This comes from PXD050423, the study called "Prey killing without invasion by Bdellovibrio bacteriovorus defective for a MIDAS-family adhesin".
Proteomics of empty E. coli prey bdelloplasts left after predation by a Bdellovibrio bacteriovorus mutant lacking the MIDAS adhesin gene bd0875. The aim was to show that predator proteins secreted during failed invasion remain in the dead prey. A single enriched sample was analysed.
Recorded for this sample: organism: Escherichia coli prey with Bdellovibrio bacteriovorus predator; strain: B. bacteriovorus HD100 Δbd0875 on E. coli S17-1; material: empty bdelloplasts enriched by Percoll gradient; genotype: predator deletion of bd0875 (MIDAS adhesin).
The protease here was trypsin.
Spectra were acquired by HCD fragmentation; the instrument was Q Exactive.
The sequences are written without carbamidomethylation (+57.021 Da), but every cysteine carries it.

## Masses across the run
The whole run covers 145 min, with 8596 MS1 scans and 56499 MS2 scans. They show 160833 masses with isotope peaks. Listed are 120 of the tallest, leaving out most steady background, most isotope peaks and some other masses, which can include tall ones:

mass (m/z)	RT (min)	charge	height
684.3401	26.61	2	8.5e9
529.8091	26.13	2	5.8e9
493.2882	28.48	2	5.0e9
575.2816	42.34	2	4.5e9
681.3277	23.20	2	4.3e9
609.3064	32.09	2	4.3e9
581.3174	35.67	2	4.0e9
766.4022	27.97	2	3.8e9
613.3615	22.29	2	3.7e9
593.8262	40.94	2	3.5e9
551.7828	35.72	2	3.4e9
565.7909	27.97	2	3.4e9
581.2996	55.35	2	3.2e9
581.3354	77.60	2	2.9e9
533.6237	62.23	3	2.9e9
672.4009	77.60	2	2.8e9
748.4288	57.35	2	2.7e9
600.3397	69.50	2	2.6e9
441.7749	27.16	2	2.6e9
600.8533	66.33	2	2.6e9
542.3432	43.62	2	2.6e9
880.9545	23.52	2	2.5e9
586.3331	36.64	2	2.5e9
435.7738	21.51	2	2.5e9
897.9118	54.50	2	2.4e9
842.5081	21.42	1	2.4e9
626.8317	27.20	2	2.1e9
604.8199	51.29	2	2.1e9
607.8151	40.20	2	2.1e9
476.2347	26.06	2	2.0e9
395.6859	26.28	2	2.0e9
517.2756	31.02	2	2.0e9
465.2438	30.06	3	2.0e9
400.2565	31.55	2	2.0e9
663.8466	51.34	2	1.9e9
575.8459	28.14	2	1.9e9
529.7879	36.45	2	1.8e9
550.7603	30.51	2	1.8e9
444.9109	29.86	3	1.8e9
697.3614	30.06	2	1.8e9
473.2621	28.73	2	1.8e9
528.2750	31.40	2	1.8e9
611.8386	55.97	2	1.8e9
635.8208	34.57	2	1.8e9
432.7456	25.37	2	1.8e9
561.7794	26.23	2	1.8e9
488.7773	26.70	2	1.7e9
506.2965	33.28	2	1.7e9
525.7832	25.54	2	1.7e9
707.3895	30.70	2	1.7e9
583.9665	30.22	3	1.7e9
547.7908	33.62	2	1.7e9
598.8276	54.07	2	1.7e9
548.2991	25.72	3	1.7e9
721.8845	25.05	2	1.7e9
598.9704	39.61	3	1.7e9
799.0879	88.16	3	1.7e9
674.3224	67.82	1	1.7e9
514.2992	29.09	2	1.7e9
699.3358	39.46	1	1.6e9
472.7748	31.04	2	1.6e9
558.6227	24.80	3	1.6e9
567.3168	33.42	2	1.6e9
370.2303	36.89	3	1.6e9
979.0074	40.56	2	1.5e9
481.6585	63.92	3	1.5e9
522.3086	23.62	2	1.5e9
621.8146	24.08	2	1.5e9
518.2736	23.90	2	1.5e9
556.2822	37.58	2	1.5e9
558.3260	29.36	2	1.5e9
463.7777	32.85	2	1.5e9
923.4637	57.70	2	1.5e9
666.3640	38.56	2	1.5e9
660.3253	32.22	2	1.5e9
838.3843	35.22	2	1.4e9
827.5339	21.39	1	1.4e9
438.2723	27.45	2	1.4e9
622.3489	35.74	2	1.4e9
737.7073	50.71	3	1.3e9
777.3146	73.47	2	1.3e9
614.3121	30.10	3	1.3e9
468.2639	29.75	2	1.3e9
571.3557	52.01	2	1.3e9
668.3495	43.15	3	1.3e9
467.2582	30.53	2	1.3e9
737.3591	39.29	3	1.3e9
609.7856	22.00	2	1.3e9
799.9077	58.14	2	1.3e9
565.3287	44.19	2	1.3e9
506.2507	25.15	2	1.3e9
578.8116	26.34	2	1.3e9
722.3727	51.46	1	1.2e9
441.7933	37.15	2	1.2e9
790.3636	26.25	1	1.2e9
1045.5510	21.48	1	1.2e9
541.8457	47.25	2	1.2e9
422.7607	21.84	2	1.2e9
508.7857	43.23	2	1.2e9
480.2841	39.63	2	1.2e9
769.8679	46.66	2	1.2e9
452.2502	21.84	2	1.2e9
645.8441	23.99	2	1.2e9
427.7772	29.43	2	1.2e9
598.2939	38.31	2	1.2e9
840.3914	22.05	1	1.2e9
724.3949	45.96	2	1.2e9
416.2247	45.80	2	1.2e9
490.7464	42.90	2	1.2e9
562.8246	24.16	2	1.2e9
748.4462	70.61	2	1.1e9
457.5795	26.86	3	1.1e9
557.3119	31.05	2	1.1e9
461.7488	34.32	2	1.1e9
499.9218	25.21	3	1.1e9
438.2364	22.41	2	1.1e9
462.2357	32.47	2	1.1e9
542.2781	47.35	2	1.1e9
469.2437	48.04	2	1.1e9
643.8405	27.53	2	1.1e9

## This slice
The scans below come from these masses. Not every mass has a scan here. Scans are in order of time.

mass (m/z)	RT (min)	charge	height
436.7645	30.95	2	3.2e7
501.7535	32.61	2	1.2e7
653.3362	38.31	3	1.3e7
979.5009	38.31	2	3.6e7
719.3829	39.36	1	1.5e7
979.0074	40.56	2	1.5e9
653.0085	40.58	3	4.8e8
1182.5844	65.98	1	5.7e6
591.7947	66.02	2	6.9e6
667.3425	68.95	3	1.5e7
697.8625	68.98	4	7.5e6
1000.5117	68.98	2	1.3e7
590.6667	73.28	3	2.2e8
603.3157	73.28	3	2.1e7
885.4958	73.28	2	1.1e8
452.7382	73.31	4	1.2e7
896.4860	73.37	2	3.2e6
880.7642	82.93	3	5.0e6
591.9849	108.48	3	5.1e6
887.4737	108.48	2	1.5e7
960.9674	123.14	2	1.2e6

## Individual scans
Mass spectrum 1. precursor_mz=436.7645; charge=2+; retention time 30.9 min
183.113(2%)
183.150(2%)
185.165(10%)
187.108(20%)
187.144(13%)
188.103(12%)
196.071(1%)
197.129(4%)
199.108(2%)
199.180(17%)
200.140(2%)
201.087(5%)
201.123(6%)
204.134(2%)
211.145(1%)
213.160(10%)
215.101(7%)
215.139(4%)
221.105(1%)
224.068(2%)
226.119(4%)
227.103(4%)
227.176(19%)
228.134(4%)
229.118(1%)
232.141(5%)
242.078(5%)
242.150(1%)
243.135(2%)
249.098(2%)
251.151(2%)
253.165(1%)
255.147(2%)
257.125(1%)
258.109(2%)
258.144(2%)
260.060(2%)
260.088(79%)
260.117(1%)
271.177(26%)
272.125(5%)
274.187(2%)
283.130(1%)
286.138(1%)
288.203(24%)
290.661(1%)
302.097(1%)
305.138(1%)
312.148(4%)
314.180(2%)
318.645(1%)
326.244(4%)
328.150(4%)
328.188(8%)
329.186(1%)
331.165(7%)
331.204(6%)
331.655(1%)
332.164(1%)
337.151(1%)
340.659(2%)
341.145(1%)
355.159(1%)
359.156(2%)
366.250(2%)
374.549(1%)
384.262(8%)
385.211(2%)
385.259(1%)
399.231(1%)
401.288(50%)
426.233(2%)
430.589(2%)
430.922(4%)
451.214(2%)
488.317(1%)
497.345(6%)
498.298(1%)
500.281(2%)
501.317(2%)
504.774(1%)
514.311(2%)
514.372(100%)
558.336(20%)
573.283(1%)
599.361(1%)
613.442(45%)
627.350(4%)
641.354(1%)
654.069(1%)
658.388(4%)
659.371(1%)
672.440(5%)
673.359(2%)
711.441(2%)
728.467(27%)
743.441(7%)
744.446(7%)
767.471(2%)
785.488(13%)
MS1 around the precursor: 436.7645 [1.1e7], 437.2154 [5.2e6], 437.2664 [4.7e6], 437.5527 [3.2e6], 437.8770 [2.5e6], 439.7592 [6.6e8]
Assigned peaks: 288.20 is y(2) +LR; 401.29 is y(3) +L; 488.32 is y(4) +S; 672.44 is y(6) +AI; 201.09 is b(2) +AE; 272.13 is b(3) +A; 385.21 is b(4) +I; 271.18 is y(2)-NH3; 384.26 is y(3)-NH3
Candidate sequences:
1. AEAISLLR (probable)

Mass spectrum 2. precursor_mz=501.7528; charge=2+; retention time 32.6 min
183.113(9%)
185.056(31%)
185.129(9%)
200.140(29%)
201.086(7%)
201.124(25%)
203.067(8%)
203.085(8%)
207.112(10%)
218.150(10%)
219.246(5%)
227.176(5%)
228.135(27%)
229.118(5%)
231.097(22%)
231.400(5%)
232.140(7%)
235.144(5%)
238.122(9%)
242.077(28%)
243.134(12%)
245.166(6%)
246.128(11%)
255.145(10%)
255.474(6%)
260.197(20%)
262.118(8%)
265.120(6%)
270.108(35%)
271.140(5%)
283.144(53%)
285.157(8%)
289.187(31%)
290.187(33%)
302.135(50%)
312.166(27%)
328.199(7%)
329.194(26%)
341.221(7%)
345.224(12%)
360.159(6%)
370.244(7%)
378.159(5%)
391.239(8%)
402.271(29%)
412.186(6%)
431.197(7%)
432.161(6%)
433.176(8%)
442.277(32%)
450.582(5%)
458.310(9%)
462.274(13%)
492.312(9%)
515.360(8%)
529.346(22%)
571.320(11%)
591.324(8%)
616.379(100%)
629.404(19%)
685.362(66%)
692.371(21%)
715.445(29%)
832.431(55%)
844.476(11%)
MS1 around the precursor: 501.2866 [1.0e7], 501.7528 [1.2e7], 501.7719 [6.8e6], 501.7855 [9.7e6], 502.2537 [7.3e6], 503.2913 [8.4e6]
Assigned peaks: 260.20 is y(2) +LK; 391.24 is y(3) +M; 462.27 is y(4) +A; 591.32 is y(5) +E; 692.37 is y(6) +T; 412.19 is b(3) +YFT; 283.14 is a(2)
Candidate sequences:
1. YFTEAMLK (favoured)

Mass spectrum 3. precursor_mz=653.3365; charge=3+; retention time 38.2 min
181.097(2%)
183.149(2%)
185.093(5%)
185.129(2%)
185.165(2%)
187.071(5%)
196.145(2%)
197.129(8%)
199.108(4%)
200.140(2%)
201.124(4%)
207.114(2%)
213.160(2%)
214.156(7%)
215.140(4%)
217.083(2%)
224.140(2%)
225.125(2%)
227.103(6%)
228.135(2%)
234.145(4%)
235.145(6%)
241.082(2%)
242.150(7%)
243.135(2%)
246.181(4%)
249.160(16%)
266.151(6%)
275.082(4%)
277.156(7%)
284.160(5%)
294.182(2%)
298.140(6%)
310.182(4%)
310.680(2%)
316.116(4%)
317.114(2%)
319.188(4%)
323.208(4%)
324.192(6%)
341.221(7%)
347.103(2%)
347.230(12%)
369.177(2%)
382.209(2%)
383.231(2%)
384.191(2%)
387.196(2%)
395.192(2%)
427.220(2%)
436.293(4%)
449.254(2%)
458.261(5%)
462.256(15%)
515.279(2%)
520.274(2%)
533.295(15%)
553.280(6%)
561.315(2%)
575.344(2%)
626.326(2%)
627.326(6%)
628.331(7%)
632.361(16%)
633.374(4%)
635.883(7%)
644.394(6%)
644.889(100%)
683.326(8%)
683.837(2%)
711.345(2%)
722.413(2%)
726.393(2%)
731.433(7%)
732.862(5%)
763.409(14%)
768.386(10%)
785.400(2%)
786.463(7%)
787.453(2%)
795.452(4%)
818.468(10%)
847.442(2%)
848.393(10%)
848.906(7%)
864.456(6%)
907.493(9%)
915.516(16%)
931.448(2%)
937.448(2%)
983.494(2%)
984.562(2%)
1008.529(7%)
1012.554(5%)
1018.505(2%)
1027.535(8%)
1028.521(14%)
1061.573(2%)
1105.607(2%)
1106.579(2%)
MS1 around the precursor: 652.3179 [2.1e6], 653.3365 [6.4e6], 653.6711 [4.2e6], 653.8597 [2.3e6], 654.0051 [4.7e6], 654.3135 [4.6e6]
Assigned peaks: 246.18 is y(2) +VK; 347.23 is y(3) +T; 462.26 is y(4) +N[Deamidated]; 533.30 is y(5) +A; 632.36 is y(6) +V; 731.43 is y(7) +V; 818.47 is y(8) +S; 915.52 is y(9) +P; 458.26 is y(9)²⁺; 242.15 is b(2) +QI; 341.22 is b(3) +V; 785.40 is b(7); 515.28 is y(5)-H2O; 449.25 is y(9)-H2O²⁺; 1027.54 is y(10)-NH3; 224.14 is b(2)-H2O; 225.13 is b(2)-NH3; 323.21 is b(3)-H2O; 324.19 is b(3)-NH3; 436.29 is b(4)-H2O; 711.35 is b(6)-NH3; 214.16 is a(2); 266.15 is int PSV-H2O; 284.16 is int PSV; 316.12 is int GEE; 347.10 is int CGE; 383.23 is int PSVV
Candidate sequences:
1. QIVLNCGEEPSVVAN[Deamidated]TVK (secure)

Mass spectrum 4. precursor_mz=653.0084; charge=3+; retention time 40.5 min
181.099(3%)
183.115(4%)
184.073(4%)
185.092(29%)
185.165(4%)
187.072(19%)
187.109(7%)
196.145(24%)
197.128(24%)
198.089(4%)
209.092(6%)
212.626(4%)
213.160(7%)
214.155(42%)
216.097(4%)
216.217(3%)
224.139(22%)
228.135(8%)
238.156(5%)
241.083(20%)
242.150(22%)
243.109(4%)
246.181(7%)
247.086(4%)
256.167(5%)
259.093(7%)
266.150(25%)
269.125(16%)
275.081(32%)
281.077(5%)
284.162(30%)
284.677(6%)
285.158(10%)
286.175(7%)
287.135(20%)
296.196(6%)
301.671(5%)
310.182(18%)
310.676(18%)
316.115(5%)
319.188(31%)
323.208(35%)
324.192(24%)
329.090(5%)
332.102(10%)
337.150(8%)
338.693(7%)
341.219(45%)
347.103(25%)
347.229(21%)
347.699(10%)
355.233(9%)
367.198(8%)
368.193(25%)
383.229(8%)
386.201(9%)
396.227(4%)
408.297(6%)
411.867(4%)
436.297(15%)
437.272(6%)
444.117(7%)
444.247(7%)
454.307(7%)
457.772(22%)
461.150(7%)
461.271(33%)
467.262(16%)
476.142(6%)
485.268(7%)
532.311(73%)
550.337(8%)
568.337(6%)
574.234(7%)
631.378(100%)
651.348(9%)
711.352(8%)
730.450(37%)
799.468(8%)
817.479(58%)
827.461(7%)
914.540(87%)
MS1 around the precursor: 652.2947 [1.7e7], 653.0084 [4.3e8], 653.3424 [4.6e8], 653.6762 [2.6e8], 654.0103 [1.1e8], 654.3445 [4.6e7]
Compared with scan 3, the neutral mass is about 0.98 Da lighter. Shared peaks include scan 3's b(2), b(3), y(2) and y(3). Moved by the same mass: scan 3's y(4) to 461.27, y(5) to 532.31, y(6) to 631.38, y(7) to 730.45, y(8) to 817.48.
Assigned peaks: 246.18 is y(2) +VK; 347.23 is y(3) +T; 461.27 is y(4) +N; 532.31 is y(5) +A; 631.38 is y(6) +V; 730.45 is y(7) +V; 817.48 is y(8) +S; 914.54 is y(9) +P; 457.77 is y(9)²⁺; 242.15 is b(2) +QI; 341.22 is b(3) +V; 454.31 is b(4) +L; 568.34 is b(5) +N; 444.25 is y(4)-NH3; 799.47 is y(8)-H2O; 224.14 is b(2)-H2O; 323.21 is b(3)-H2O; 324.19 is b(3)-NH3; 436.30 is b(4)-H2O; 437.27 is b(4)-NH3; 550.34 is b(5)-H2O; 711.35 is b(6)-NH3; 214.16 is a(2); 185.09 is int PS; 185.17 is int IV-CO; 187.07 is int GE; 187.11 is int SV; 198.09 is int NT-H2O; 213.16 is int IV; 216.10 is int NT; 228.14 is int LN; 241.08 is int EE-H2O; 247.09 is int NC-CO; 259.09 is int EE; 266.15 is int PSV-H2O; 269.13 is int ANT-H2O; 275.08 is int NC; 284.16 is int PSV; 285.16 is int VAN; 286.18 is int SVV; 287.14 is int ANT; 316.12 is int GEE; 329.09 is int CGE-H2O; 332.10 is int NCG; 347.10 is int CGE; 383.23 is int PSVV; 386.20 is int VANT
Candidate sequences:
1. QIVLNCGEEPSVVANTVK (secure)

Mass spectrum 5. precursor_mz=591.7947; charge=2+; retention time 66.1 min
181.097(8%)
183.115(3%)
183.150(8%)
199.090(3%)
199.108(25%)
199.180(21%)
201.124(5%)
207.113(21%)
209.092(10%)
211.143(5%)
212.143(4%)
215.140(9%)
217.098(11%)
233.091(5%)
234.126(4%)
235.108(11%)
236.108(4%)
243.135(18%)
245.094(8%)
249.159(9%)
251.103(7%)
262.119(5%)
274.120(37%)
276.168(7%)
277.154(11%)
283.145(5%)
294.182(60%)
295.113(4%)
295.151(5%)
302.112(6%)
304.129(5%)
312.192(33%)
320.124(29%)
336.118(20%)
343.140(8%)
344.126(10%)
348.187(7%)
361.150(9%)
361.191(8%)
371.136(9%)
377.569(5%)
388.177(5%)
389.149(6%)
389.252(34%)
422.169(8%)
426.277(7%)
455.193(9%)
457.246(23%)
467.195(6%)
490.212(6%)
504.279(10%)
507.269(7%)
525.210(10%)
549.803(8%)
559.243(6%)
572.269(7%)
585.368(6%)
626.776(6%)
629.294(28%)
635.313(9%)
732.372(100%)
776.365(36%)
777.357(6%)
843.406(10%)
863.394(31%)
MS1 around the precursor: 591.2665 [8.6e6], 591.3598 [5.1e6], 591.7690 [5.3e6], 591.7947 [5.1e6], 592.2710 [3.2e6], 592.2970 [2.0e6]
Assigned peaks: 276.17 is y(2) +TR; 389.25 is y(3) +I; 504.28 is y(4) +D; 635.31 is y(5) +M; 732.37 is y(6) +P; 209.09 is b(2) +[Gln->pyro-Glu]-QP; 843.41 is y(7)-H2O; 181.10 is a(2); 294.18 is a(3); 344.13 is int PMD
Candidate sequences:
1. [Gln->pyro-Glu]-QPLEPMDITR (secure)

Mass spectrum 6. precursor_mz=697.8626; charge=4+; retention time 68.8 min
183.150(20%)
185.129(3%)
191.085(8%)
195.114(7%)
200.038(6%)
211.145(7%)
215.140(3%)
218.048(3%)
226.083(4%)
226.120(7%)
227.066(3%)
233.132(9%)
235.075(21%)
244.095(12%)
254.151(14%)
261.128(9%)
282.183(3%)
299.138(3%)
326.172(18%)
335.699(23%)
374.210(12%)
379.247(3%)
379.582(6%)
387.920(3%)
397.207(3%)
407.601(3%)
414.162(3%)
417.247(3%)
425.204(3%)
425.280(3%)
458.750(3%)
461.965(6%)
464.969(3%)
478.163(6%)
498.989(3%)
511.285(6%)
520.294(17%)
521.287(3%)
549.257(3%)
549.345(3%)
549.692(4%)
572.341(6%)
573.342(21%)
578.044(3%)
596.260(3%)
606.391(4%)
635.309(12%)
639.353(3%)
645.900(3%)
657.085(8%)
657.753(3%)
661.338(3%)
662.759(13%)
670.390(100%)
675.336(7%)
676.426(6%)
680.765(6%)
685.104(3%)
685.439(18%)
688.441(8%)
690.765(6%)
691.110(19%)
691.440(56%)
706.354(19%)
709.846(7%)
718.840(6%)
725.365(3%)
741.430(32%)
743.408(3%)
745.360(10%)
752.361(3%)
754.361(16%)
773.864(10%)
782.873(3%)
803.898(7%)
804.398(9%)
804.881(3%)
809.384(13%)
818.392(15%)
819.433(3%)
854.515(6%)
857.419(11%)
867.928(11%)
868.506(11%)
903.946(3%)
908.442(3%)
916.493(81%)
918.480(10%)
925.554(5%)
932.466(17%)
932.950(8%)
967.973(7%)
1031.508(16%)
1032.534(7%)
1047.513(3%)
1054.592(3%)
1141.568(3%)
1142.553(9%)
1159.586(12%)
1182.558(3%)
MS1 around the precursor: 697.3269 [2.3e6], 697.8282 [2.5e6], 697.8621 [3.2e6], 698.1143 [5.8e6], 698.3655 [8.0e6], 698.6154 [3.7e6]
Assigned peaks: 417.25 is y(3) +IER; 573.34 is y(5) +GV; 670.39 is y(6) +P; 335.70 is y(6)²⁺; 741.43 is y(7) +A; 854.52 is y(8) +I; 925.55 is y(9) +A; 1054.59 is y(10) +E; 226.12 is b(3) +GAP; 639.35 is b(7); 397.21 is b(9)²⁺ +GP; 425.20 is b(13)³⁺; 782.87 is b(16)²⁺ +GFS; 818.39 is b(17)²⁺ +A; 867.93 is b(18)²⁺ +V; 967.97 is b(20)²⁺ +EA; 932.95 is y(18)-H2O²⁺; 1159.59 is y(23)-NH3²⁺; 1141.57 is b(12)-NH3; 773.86 is b(16)-H2O²⁺; 809.38 is b(17)-H2O²⁺; 254.15 is int PGV; 282.18 is int API; 326.17 is int PID; 511.29 is int PIDGK
Candidate sequences:
1. GAPIDGKGPLDHDGFSAVEAIAPGVIER (probable)

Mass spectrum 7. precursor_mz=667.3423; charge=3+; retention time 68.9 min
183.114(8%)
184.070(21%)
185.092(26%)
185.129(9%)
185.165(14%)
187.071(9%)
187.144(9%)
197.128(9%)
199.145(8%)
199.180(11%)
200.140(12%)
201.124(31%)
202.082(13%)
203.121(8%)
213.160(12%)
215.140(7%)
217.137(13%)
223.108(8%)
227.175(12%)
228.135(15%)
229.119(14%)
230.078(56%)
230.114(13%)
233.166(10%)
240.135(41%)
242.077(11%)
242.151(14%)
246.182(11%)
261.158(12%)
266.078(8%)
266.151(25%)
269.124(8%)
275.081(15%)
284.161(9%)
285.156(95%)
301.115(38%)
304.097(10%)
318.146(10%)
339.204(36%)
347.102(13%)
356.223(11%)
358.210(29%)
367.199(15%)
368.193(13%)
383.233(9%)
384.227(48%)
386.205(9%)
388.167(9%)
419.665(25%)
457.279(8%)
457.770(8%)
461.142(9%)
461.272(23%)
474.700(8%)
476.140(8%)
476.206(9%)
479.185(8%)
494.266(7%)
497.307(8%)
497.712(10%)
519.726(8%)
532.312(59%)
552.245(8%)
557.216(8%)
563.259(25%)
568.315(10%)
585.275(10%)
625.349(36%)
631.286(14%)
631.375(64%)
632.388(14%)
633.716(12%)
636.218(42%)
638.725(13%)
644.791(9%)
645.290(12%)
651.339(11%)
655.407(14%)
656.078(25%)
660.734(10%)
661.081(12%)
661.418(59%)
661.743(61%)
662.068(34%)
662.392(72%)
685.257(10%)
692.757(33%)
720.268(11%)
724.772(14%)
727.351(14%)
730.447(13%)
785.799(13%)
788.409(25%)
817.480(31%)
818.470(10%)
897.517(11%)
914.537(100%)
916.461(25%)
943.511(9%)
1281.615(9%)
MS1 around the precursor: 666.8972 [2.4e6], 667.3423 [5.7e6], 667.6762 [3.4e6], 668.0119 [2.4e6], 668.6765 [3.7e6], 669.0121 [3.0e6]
Relative to scan 4, this peptide measures about 43.00 Da heavier. Shared peaks include scan 4's y(2), y(4), y(5), y(6), y(7), y(8), y(9) and y(9)²⁺. Shifted by that mass: that scan's b(2) to 285.16, b(3) to 384.23, b(4) to 497.31.
Assigned peaks: 246.18 is y(2) +VK; 461.27 is y(4) +NT; 532.31 is y(5) +A; 631.38 is y(6) +V; 730.45 is y(7) +V; 817.48 is y(8) +S; 914.54 is y(9) +P; 457.77 is y(9)²⁺; 285.16 is b(2) +[Carbamyl]-QI; 384.23 is b(3) +V; 497.31 is b(4) +L; 897.52 is y(9)-NH3; 367.20 is b(3)-NH3; 266.15 is int PSV-H2O; 284.16 is int PSV; 347.10 is int CGE; 386.21 is int VANT; 388.17 is int LNC; 568.32 is int PSVVAN
Candidate sequences:
1. [Carbamyl]-QIVLNCGEEPSVVANTVK (probable)

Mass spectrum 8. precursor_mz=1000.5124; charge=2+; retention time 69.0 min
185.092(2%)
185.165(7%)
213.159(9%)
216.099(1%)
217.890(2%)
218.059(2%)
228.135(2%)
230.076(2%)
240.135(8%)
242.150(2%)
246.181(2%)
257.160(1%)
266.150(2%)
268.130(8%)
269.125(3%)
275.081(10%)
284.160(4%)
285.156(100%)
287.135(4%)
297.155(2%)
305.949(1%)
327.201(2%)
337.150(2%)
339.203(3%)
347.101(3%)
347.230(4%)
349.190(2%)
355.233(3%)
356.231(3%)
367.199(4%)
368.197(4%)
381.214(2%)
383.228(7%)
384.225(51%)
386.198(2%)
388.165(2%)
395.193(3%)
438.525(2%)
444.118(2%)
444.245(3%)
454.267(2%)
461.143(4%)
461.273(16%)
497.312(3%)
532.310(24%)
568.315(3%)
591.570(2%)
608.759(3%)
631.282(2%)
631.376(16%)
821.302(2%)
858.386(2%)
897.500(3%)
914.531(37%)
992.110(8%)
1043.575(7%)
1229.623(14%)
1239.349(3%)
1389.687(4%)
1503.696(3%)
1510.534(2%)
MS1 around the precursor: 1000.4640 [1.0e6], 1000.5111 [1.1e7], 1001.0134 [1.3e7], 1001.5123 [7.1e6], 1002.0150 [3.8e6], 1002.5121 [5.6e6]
Same neutral mass as scan 7, at another charge and at about the same time. Recurring here: scan 7's b(2), b(3), b(4), y(2), y(4), y(5), y(6) and y(9).
Assigned peaks: 246.18 is y(2) +VK; 347.23 is y(3) +T; 461.27 is y(4) +N; 532.31 is y(5) +A; 631.38 is y(6) +V; 914.53 is y(9) +PSV; 1043.58 is y(10) +E; 1229.62 is y(12) +GE; 1389.69 is y(13) +C; 1503.70 is y(14) +N; 285.16 is b(2) +[Carbamyl]-QI; 384.23 is b(3) +V; 497.31 is b(4) +L; 444.25 is y(4)-NH3; 897.50 is y(9)-NH3; 268.13 is b(2)-NH3; 367.20 is b(3)-NH3; 257.16 is a(2); 356.23 is a(3); 185.09 is int PS; 185.17 is int IV-CO; 213.16 is int IV; 216.10 is int NT; 218.06 is int CG; 228.14 is int LN; 266.15 is int PSV-H2O; 269.13 is int ANT-H2O; 275.08 is int NC; 284.16 is int PSV; 287.14 is int ANT; 327.20 is int VLN; 347.10 is int CGE; 383.23 is int PSVV; 388.17 is int LNC; 454.27 is int PSVVA; 461.14 is int NCGE
Candidate sequences:
1. [Carbamyl]-QIVLNCGEEPSVVANTVK (probable)

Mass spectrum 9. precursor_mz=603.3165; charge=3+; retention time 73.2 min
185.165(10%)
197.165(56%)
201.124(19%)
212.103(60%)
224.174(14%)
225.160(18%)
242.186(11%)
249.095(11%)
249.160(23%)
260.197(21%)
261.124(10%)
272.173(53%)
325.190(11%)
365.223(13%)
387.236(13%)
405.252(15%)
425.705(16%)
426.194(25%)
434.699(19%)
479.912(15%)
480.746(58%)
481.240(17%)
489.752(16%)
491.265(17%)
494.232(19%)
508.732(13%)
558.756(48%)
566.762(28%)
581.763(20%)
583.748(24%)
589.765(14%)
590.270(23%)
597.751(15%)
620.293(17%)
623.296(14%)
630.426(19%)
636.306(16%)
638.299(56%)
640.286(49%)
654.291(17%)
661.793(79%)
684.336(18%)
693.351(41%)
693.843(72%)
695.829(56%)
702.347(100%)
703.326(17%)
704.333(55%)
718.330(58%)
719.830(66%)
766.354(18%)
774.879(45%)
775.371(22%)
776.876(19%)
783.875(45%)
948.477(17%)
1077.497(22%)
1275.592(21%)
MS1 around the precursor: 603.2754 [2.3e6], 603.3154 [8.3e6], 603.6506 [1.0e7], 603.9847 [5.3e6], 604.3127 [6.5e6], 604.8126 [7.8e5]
Assigned peaks: 260.20 is y(2) +LK; 630.43 is y(6); 702.35 is y(12)²⁺; 783.88 is y(13)²⁺ +Y; 242.19 is b(2) +KL; 405.25 is b(3) +Y; 434.70 is b(7)²⁺; 589.77 is b(9)²⁺ +FY; 661.79 is b(11)²⁺ +SG; 718.33 is b(12)²⁺ +I; 774.88 is b(13)²⁺ +I; 693.35 is y(12)-H2O²⁺; 693.84 is y(12)-NH3²⁺; 775.37 is y(13)-NH3²⁺; 224.17 is b(2)-H2O; 225.16 is b(2)-NH3; 387.24 is b(3)-H2O; 766.35 is b(13)-NH3²⁺
Candidate sequences:
1. KLYPNVDFYSGIILK plus a calcium ion in place of two protons (+37.947 Da), site not determined (probable)

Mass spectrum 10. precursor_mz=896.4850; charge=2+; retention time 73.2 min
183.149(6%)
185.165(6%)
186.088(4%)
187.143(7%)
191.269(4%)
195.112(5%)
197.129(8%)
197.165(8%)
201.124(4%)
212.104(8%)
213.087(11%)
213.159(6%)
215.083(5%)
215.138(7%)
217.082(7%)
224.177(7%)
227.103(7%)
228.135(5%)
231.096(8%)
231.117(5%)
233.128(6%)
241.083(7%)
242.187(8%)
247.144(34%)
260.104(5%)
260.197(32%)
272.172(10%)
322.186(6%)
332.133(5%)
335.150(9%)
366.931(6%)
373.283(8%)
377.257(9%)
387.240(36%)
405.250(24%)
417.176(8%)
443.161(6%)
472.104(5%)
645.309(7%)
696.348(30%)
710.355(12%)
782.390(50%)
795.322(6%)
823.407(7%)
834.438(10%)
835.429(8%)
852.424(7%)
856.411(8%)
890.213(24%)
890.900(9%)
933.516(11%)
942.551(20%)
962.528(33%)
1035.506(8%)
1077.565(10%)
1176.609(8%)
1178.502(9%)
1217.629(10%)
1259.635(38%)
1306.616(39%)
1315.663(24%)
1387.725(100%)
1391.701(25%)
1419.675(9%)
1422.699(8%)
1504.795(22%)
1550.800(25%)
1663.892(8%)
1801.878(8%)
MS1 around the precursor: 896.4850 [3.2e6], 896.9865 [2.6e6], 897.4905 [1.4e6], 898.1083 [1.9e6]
Against scan 9, the neutral mass is about 15.97 Da lighter. The peaks in common include scan 9's b(2), b(3) and y(2). Shifted by that mass, divided by the ion's charge: scan 9's b(12)²⁺ to 710.36.
Assigned peaks: 260.20 is y(2) +LK; 373.28 is y(3) +I; 1077.57 is y(9); 1387.73 is y(12) +PNV; 1550.80 is y(13) +Y; 1663.89 is y(14) +L; 242.19 is b(2) +KL; 405.25 is b(3) +Y; 852.42 is b(7); 1306.62 is b(11); 710.36 is b(12)²⁺ +I; 224.18 is b(2)-H2O; 387.24 is b(3)-H2O; 377.26 is a(3)
Candidate sequences:
1. KLYPNVDFYSGIILK and a sodium ion in place of a proton (+21.982 Da), position not fixed by the fragments (probable)

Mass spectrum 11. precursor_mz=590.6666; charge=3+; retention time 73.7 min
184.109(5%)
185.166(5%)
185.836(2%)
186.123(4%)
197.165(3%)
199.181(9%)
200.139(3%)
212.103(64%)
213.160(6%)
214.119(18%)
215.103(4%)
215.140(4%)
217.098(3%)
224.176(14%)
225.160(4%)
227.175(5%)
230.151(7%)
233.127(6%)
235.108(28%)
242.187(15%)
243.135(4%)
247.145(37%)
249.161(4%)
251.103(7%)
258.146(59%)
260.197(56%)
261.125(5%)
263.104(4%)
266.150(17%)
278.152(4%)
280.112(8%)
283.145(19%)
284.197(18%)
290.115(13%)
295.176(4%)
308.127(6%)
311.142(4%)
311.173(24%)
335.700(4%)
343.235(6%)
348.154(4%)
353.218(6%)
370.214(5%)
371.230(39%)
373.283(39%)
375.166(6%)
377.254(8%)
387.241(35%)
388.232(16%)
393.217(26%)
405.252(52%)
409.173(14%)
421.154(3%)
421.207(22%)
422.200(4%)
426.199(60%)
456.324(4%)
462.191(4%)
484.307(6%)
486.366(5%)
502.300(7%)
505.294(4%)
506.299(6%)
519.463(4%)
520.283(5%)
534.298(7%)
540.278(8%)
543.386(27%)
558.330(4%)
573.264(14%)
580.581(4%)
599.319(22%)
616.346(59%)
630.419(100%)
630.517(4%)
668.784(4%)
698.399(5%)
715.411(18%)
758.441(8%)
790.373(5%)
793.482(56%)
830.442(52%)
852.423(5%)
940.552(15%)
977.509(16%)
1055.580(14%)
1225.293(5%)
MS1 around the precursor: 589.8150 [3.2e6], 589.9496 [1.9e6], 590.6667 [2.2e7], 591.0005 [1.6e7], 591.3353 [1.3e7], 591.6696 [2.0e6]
Relative to scan 10, the neutral mass is about 21.98 Da lighter. Recurring here: that scan's b(2), b(3), y(2) and y(3). Moved by the same mass: that scan's b(7) to 830.44, y(9) to 1055.58.
Assigned peaks: 260.20 is y(2) +LK; 373.28 is y(3) +I; 486.37 is y(4) +I; 543.39 is y(5) +G; 630.42 is y(6) +S; 793.48 is y(7) +Y; 940.55 is y(8) +F; 1055.58 is y(9) +D; 242.19 is b(2) +KL; 405.25 is b(3) +Y; 502.30 is b(4) +P; 616.35 is b(5) +N; 715.41 is b(6) +V; 830.44 is b(7) +D; 977.51 is b(8) +F; 224.18 is b(2)-H2O; 225.16 is b(2)-NH3; 387.24 is b(3)-H2O; 599.32 is b(5)-NH3; 377.25 is a(3); 184.11 is int PN-CO; 186.12 is int NV-CO; 199.18 is int II-CO; 212.10 is int PN; 214.12 is int NV; 215.10 is int VD; 227.18 is int II; 233.13 is int YP-CO; 235.11 is int DF-CO; 251.10 is int YS; 258.15 is int SGI; 261.13 is int YP; 263.10 is int DF; 283.15 is int FY-CO; 284.20 is int GII; 290.12 is int YSG-H2O; 308.13 is int YSG; 311.14 is int FY; 311.17 is int PNV; 371.23 is int SGII; 375.17 is int YPN; 421.21 is int YSGI; 426.20 is int PNVD; 573.26 is int PNVDF
Candidate sequences:
1. KLYPNVDFYSGIILK (secure)

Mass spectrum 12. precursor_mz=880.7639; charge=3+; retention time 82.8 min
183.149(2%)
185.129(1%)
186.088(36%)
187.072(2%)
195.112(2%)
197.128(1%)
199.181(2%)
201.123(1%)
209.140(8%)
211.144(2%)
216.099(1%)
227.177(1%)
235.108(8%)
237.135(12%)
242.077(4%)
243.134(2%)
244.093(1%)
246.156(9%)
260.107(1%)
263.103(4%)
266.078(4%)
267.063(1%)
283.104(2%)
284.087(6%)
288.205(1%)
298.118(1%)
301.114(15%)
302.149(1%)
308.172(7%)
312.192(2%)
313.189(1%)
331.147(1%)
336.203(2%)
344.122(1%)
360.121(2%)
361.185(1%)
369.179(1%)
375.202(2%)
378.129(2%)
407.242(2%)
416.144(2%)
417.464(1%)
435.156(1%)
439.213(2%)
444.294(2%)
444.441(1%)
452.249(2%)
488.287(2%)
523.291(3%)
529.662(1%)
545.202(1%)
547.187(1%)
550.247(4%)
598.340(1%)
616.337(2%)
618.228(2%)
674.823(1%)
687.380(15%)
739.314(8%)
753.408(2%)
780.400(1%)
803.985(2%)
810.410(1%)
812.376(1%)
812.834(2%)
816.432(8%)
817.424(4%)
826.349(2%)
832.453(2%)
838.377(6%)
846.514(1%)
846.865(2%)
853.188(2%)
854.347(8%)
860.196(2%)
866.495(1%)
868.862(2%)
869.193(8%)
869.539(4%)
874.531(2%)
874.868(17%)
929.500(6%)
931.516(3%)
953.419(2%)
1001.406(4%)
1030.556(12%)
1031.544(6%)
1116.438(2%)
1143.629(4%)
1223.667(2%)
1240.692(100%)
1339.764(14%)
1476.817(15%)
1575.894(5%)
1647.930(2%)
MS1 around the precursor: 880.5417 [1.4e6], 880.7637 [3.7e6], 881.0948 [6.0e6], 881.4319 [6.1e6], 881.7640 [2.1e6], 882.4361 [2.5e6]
Assigned peaks: 246.16 is y(2) +AR; 375.20 is y(3) +E; 488.29 is y(4) +L; 616.34 is y(5) +Q; 687.38 is y(6) +A; 816.43 is y(7) +E; 929.50 is y(8) +L; 1030.56 is y(9) +T; 1143.63 is y(10) +L; 1240.69 is y(11) +P; 1339.76 is y(12) +V; 1476.82 is y(13) +H; 1575.89 is y(14) +V; 186.09 is b(2) +NA; 301.11 is b(3) +D; 598.34 is y(5)-H2O; 1223.67 is y(11)-NH3; 283.10 is b(3)-H2O; 284.09 is b(3)-NH3; 545.20 is b(5)-H2O; 183.15 is int PL-CO; 187.07 is int AD; 197.13 is int VP; 209.14 is int VH-CO; 211.14 is int PL; 216.10 is int DQ-CO; 235.11 is int DF-CO; 237.14 is int VH; 243.13 is int LE; 244.09 is int DQ; 260.11 is int QM; 263.10 is int DF; 308.17 is int AVH; 312.19 is int PLT; 313.19 is int AQL; 331.15 is int QMA; 336.20 is int VHV; 378.13 is int DFD; 407.24 is int AVHV; 416.14 is int DGDQ; 439.21 is int MAVH
Candidate sequences:
1. NADFDGDQMAVHVPLTLEAQLEAR (secure)

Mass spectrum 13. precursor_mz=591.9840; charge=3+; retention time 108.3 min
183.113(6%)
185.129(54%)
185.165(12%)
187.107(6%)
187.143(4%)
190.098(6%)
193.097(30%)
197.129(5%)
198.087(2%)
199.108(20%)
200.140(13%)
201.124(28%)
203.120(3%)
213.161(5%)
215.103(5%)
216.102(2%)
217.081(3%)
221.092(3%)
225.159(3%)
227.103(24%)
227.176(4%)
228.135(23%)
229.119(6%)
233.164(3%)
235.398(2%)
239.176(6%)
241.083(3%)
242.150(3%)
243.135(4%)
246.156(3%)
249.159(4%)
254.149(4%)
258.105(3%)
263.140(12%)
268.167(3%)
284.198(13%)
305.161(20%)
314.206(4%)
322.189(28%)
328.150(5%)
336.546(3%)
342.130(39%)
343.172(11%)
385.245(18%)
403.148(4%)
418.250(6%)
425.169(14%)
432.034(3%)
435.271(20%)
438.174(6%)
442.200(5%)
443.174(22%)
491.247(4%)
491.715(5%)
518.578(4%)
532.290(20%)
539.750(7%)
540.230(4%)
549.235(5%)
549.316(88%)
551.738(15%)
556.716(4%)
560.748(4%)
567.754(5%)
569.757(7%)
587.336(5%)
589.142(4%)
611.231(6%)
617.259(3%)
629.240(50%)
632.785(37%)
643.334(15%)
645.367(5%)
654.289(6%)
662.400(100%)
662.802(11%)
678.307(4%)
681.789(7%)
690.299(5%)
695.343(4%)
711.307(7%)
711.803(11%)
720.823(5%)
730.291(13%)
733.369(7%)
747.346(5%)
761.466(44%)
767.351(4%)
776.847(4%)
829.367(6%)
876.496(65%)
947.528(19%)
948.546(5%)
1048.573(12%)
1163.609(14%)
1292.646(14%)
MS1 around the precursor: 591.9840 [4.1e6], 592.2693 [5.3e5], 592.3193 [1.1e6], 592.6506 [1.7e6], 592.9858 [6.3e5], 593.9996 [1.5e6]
Assigned peaks: 322.19 is y(2) +FR; 435.27 is y(3) +I; 549.32 is y(4) +N; 662.40 is y(5) +L; 761.47 is y(6) +V; 876.50 is y(7) +D; 947.53 is y(8) +A; 1048.57 is y(9) +T; 1163.61 is y(10) +D; 1292.65 is y(11) +E; 185.13 is b(2) +AL; 284.20 is b(3) +V; 385.25 is b(4) +T; 305.16 is y(2)-NH3; 418.25 is y(3)-NH3; 532.29 is y(4)-NH3; 645.37 is y(5)-NH3; 183.11 is int VT-H2O; 185.17 is int LV-CO; 187.11 is int DV-CO; 199.11 is int TP; 200.14 is int LN-CO; 201.12 is int VT; 213.16 is int LV; 215.10 is int DV; 217.08 is int DT; 227.10 is int PE; 228.14 is int LN; 314.21 is int LVT; 328.15 is int TPE; 342.13 is int PED; 403.15 is int DTAD; 629.24 is int PEDTAD
Candidate sequences:
1. ALVTPEDTADVLNIFR (secure)

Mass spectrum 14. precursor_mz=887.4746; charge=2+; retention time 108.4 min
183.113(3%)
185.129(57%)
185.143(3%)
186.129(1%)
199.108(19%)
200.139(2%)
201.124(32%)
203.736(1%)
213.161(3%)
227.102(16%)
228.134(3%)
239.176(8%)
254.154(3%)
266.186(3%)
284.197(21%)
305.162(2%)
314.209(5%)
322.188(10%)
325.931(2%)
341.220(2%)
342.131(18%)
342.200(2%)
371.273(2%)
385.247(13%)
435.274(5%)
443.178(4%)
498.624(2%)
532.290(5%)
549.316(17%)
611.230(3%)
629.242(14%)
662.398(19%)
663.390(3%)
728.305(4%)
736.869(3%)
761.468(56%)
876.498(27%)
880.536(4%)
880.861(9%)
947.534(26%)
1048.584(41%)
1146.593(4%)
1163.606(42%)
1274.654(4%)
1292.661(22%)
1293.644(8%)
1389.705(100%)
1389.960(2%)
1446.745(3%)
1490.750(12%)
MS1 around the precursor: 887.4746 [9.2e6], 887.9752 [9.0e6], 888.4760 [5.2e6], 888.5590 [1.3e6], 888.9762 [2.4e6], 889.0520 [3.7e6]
Same neutral mass as scan 13, at another charge and at about the same time. The peaks in common include scan 13's y(4), y(5), y(6), y(7), y(8), y(9), y(10) and y(11).
Assigned peaks: 322.19 is y(2) +FR; 435.27 is y(3) +I; 549.32 is y(4) +N; 662.40 is y(5) +L; 761.47 is y(6) +V; 876.50 is y(7) +D; 947.53 is y(8) +A; 1048.58 is y(9) +T; 1163.61 is y(10) +D; 1292.66 is y(11) +E; 1389.71 is y(12) +P; 1490.75 is y(13) +T; 185.13 is b(2) +AL; 284.20 is b(3) +V; 385.25 is b(4) +T; 305.16 is y(2)-NH3; 532.29 is y(4)-NH3; 1146.59 is y(10)-NH3; 1274.65 is y(11)-H2O; 736.87 is y(13)-H2O²⁺; 266.19 is b(3)-H2O; 183.11 is int VT-H2O; 199.11 is int TP; 200.14 is int LN-CO; 201.12 is int VT; 213.16 is int LV; 227.10 is int PE; 228.13 is int LN; 314.21 is int LVT; 341.22 is int LNI; 342.13 is int PED; 443.18 is int TPED; 629.24 is int PEDTAD
Candidate sequences:
1. ALVTPEDTADVLNIFR (secure)

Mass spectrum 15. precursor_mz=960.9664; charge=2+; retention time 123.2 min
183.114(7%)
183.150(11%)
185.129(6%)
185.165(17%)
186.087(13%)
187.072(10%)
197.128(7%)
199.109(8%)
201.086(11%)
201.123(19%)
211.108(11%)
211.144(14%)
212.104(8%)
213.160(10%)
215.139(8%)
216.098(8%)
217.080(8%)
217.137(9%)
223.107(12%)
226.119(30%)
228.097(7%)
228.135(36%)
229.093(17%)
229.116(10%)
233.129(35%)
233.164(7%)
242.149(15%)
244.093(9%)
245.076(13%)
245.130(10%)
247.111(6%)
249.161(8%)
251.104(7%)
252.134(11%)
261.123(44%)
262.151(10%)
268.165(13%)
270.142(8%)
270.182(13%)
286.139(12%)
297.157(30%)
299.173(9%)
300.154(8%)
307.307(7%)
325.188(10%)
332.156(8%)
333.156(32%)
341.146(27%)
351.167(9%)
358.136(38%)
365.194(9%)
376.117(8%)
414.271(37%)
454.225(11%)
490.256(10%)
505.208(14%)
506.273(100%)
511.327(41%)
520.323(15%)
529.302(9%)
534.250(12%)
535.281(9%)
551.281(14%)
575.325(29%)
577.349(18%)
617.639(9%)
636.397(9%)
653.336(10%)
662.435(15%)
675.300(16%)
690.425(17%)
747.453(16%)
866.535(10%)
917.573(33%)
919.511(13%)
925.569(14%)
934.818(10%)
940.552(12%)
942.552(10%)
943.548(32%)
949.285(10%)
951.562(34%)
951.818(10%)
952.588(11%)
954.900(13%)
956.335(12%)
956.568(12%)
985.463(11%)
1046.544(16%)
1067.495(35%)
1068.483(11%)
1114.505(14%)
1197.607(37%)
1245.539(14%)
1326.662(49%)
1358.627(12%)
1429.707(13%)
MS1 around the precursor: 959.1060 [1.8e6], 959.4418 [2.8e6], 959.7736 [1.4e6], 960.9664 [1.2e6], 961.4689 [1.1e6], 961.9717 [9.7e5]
Assigned peaks: 223.11 is y(2) +GF; 351.17 is y(3) +Q; 213.16 is b(2) +IV; 270.18 is b(3) +G; 520.32 is b(5) +IH; 577.35 is b(6) +G; 690.43 is b(7) +I; 747.45 is b(8) +G; 1197.61 is b(12); 1326.66 is b(13) +E; 333.16 is y(3)-H2O; 185.17 is a(2); 662.44 is a(7)
Candidate sequences:
1. IVGIHGIGFGMDEMLQGF (probable)

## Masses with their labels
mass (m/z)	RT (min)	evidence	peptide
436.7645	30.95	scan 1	AEAISLLR
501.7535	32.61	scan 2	YFTEAMLK (uncertain)
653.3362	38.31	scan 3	QIVLNCGEEPSVVAN[Deamidated]TVK
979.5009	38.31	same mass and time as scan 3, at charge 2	QIVLNCGEEPSVVAN[Deamidated]TVK
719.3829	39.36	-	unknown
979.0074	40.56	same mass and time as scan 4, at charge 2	QIVLNCGEEPSVVANTVK
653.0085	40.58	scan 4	QIVLNCGEEPSVVANTVK
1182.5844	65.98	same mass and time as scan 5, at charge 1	[Gln->pyro-Glu]-QPLEPMDITR
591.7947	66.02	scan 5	[Gln->pyro-Glu]-QPLEPMDITR
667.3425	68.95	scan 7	[Carbamyl]-QIVLNCGEEPSVVANTVK
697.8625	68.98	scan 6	GAPIDGKGPLDHDGFSAVEAIAPGVIER
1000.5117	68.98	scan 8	[Carbamyl]-QIVLNCGEEPSVVANTVK
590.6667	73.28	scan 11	KLYPNVDFYSGIILK
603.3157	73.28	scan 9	KLYPNVDFYSGIILK plus a calcium ion in place of two protons (+37.947 Da), site not determined
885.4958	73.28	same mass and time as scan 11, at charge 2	KLYPNVDFYSGIILK
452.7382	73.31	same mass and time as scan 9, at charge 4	KLYPNVDFYSGIILK with a calcium ion in place of two protons (+37.947 Da); the site is not settled
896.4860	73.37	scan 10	KLYPNVDFYSGIILK with a sodium ion in place of a proton (+21.982 Da); the site is not settled
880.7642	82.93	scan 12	NADFDGDQMAVHVPLTLEAQLEAR
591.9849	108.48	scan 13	ALVTPEDTADVLNIFR
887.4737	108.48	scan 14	ALVTPEDTADVLNIFR
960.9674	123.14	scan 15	IVGIHGIGFGMDEMLQGF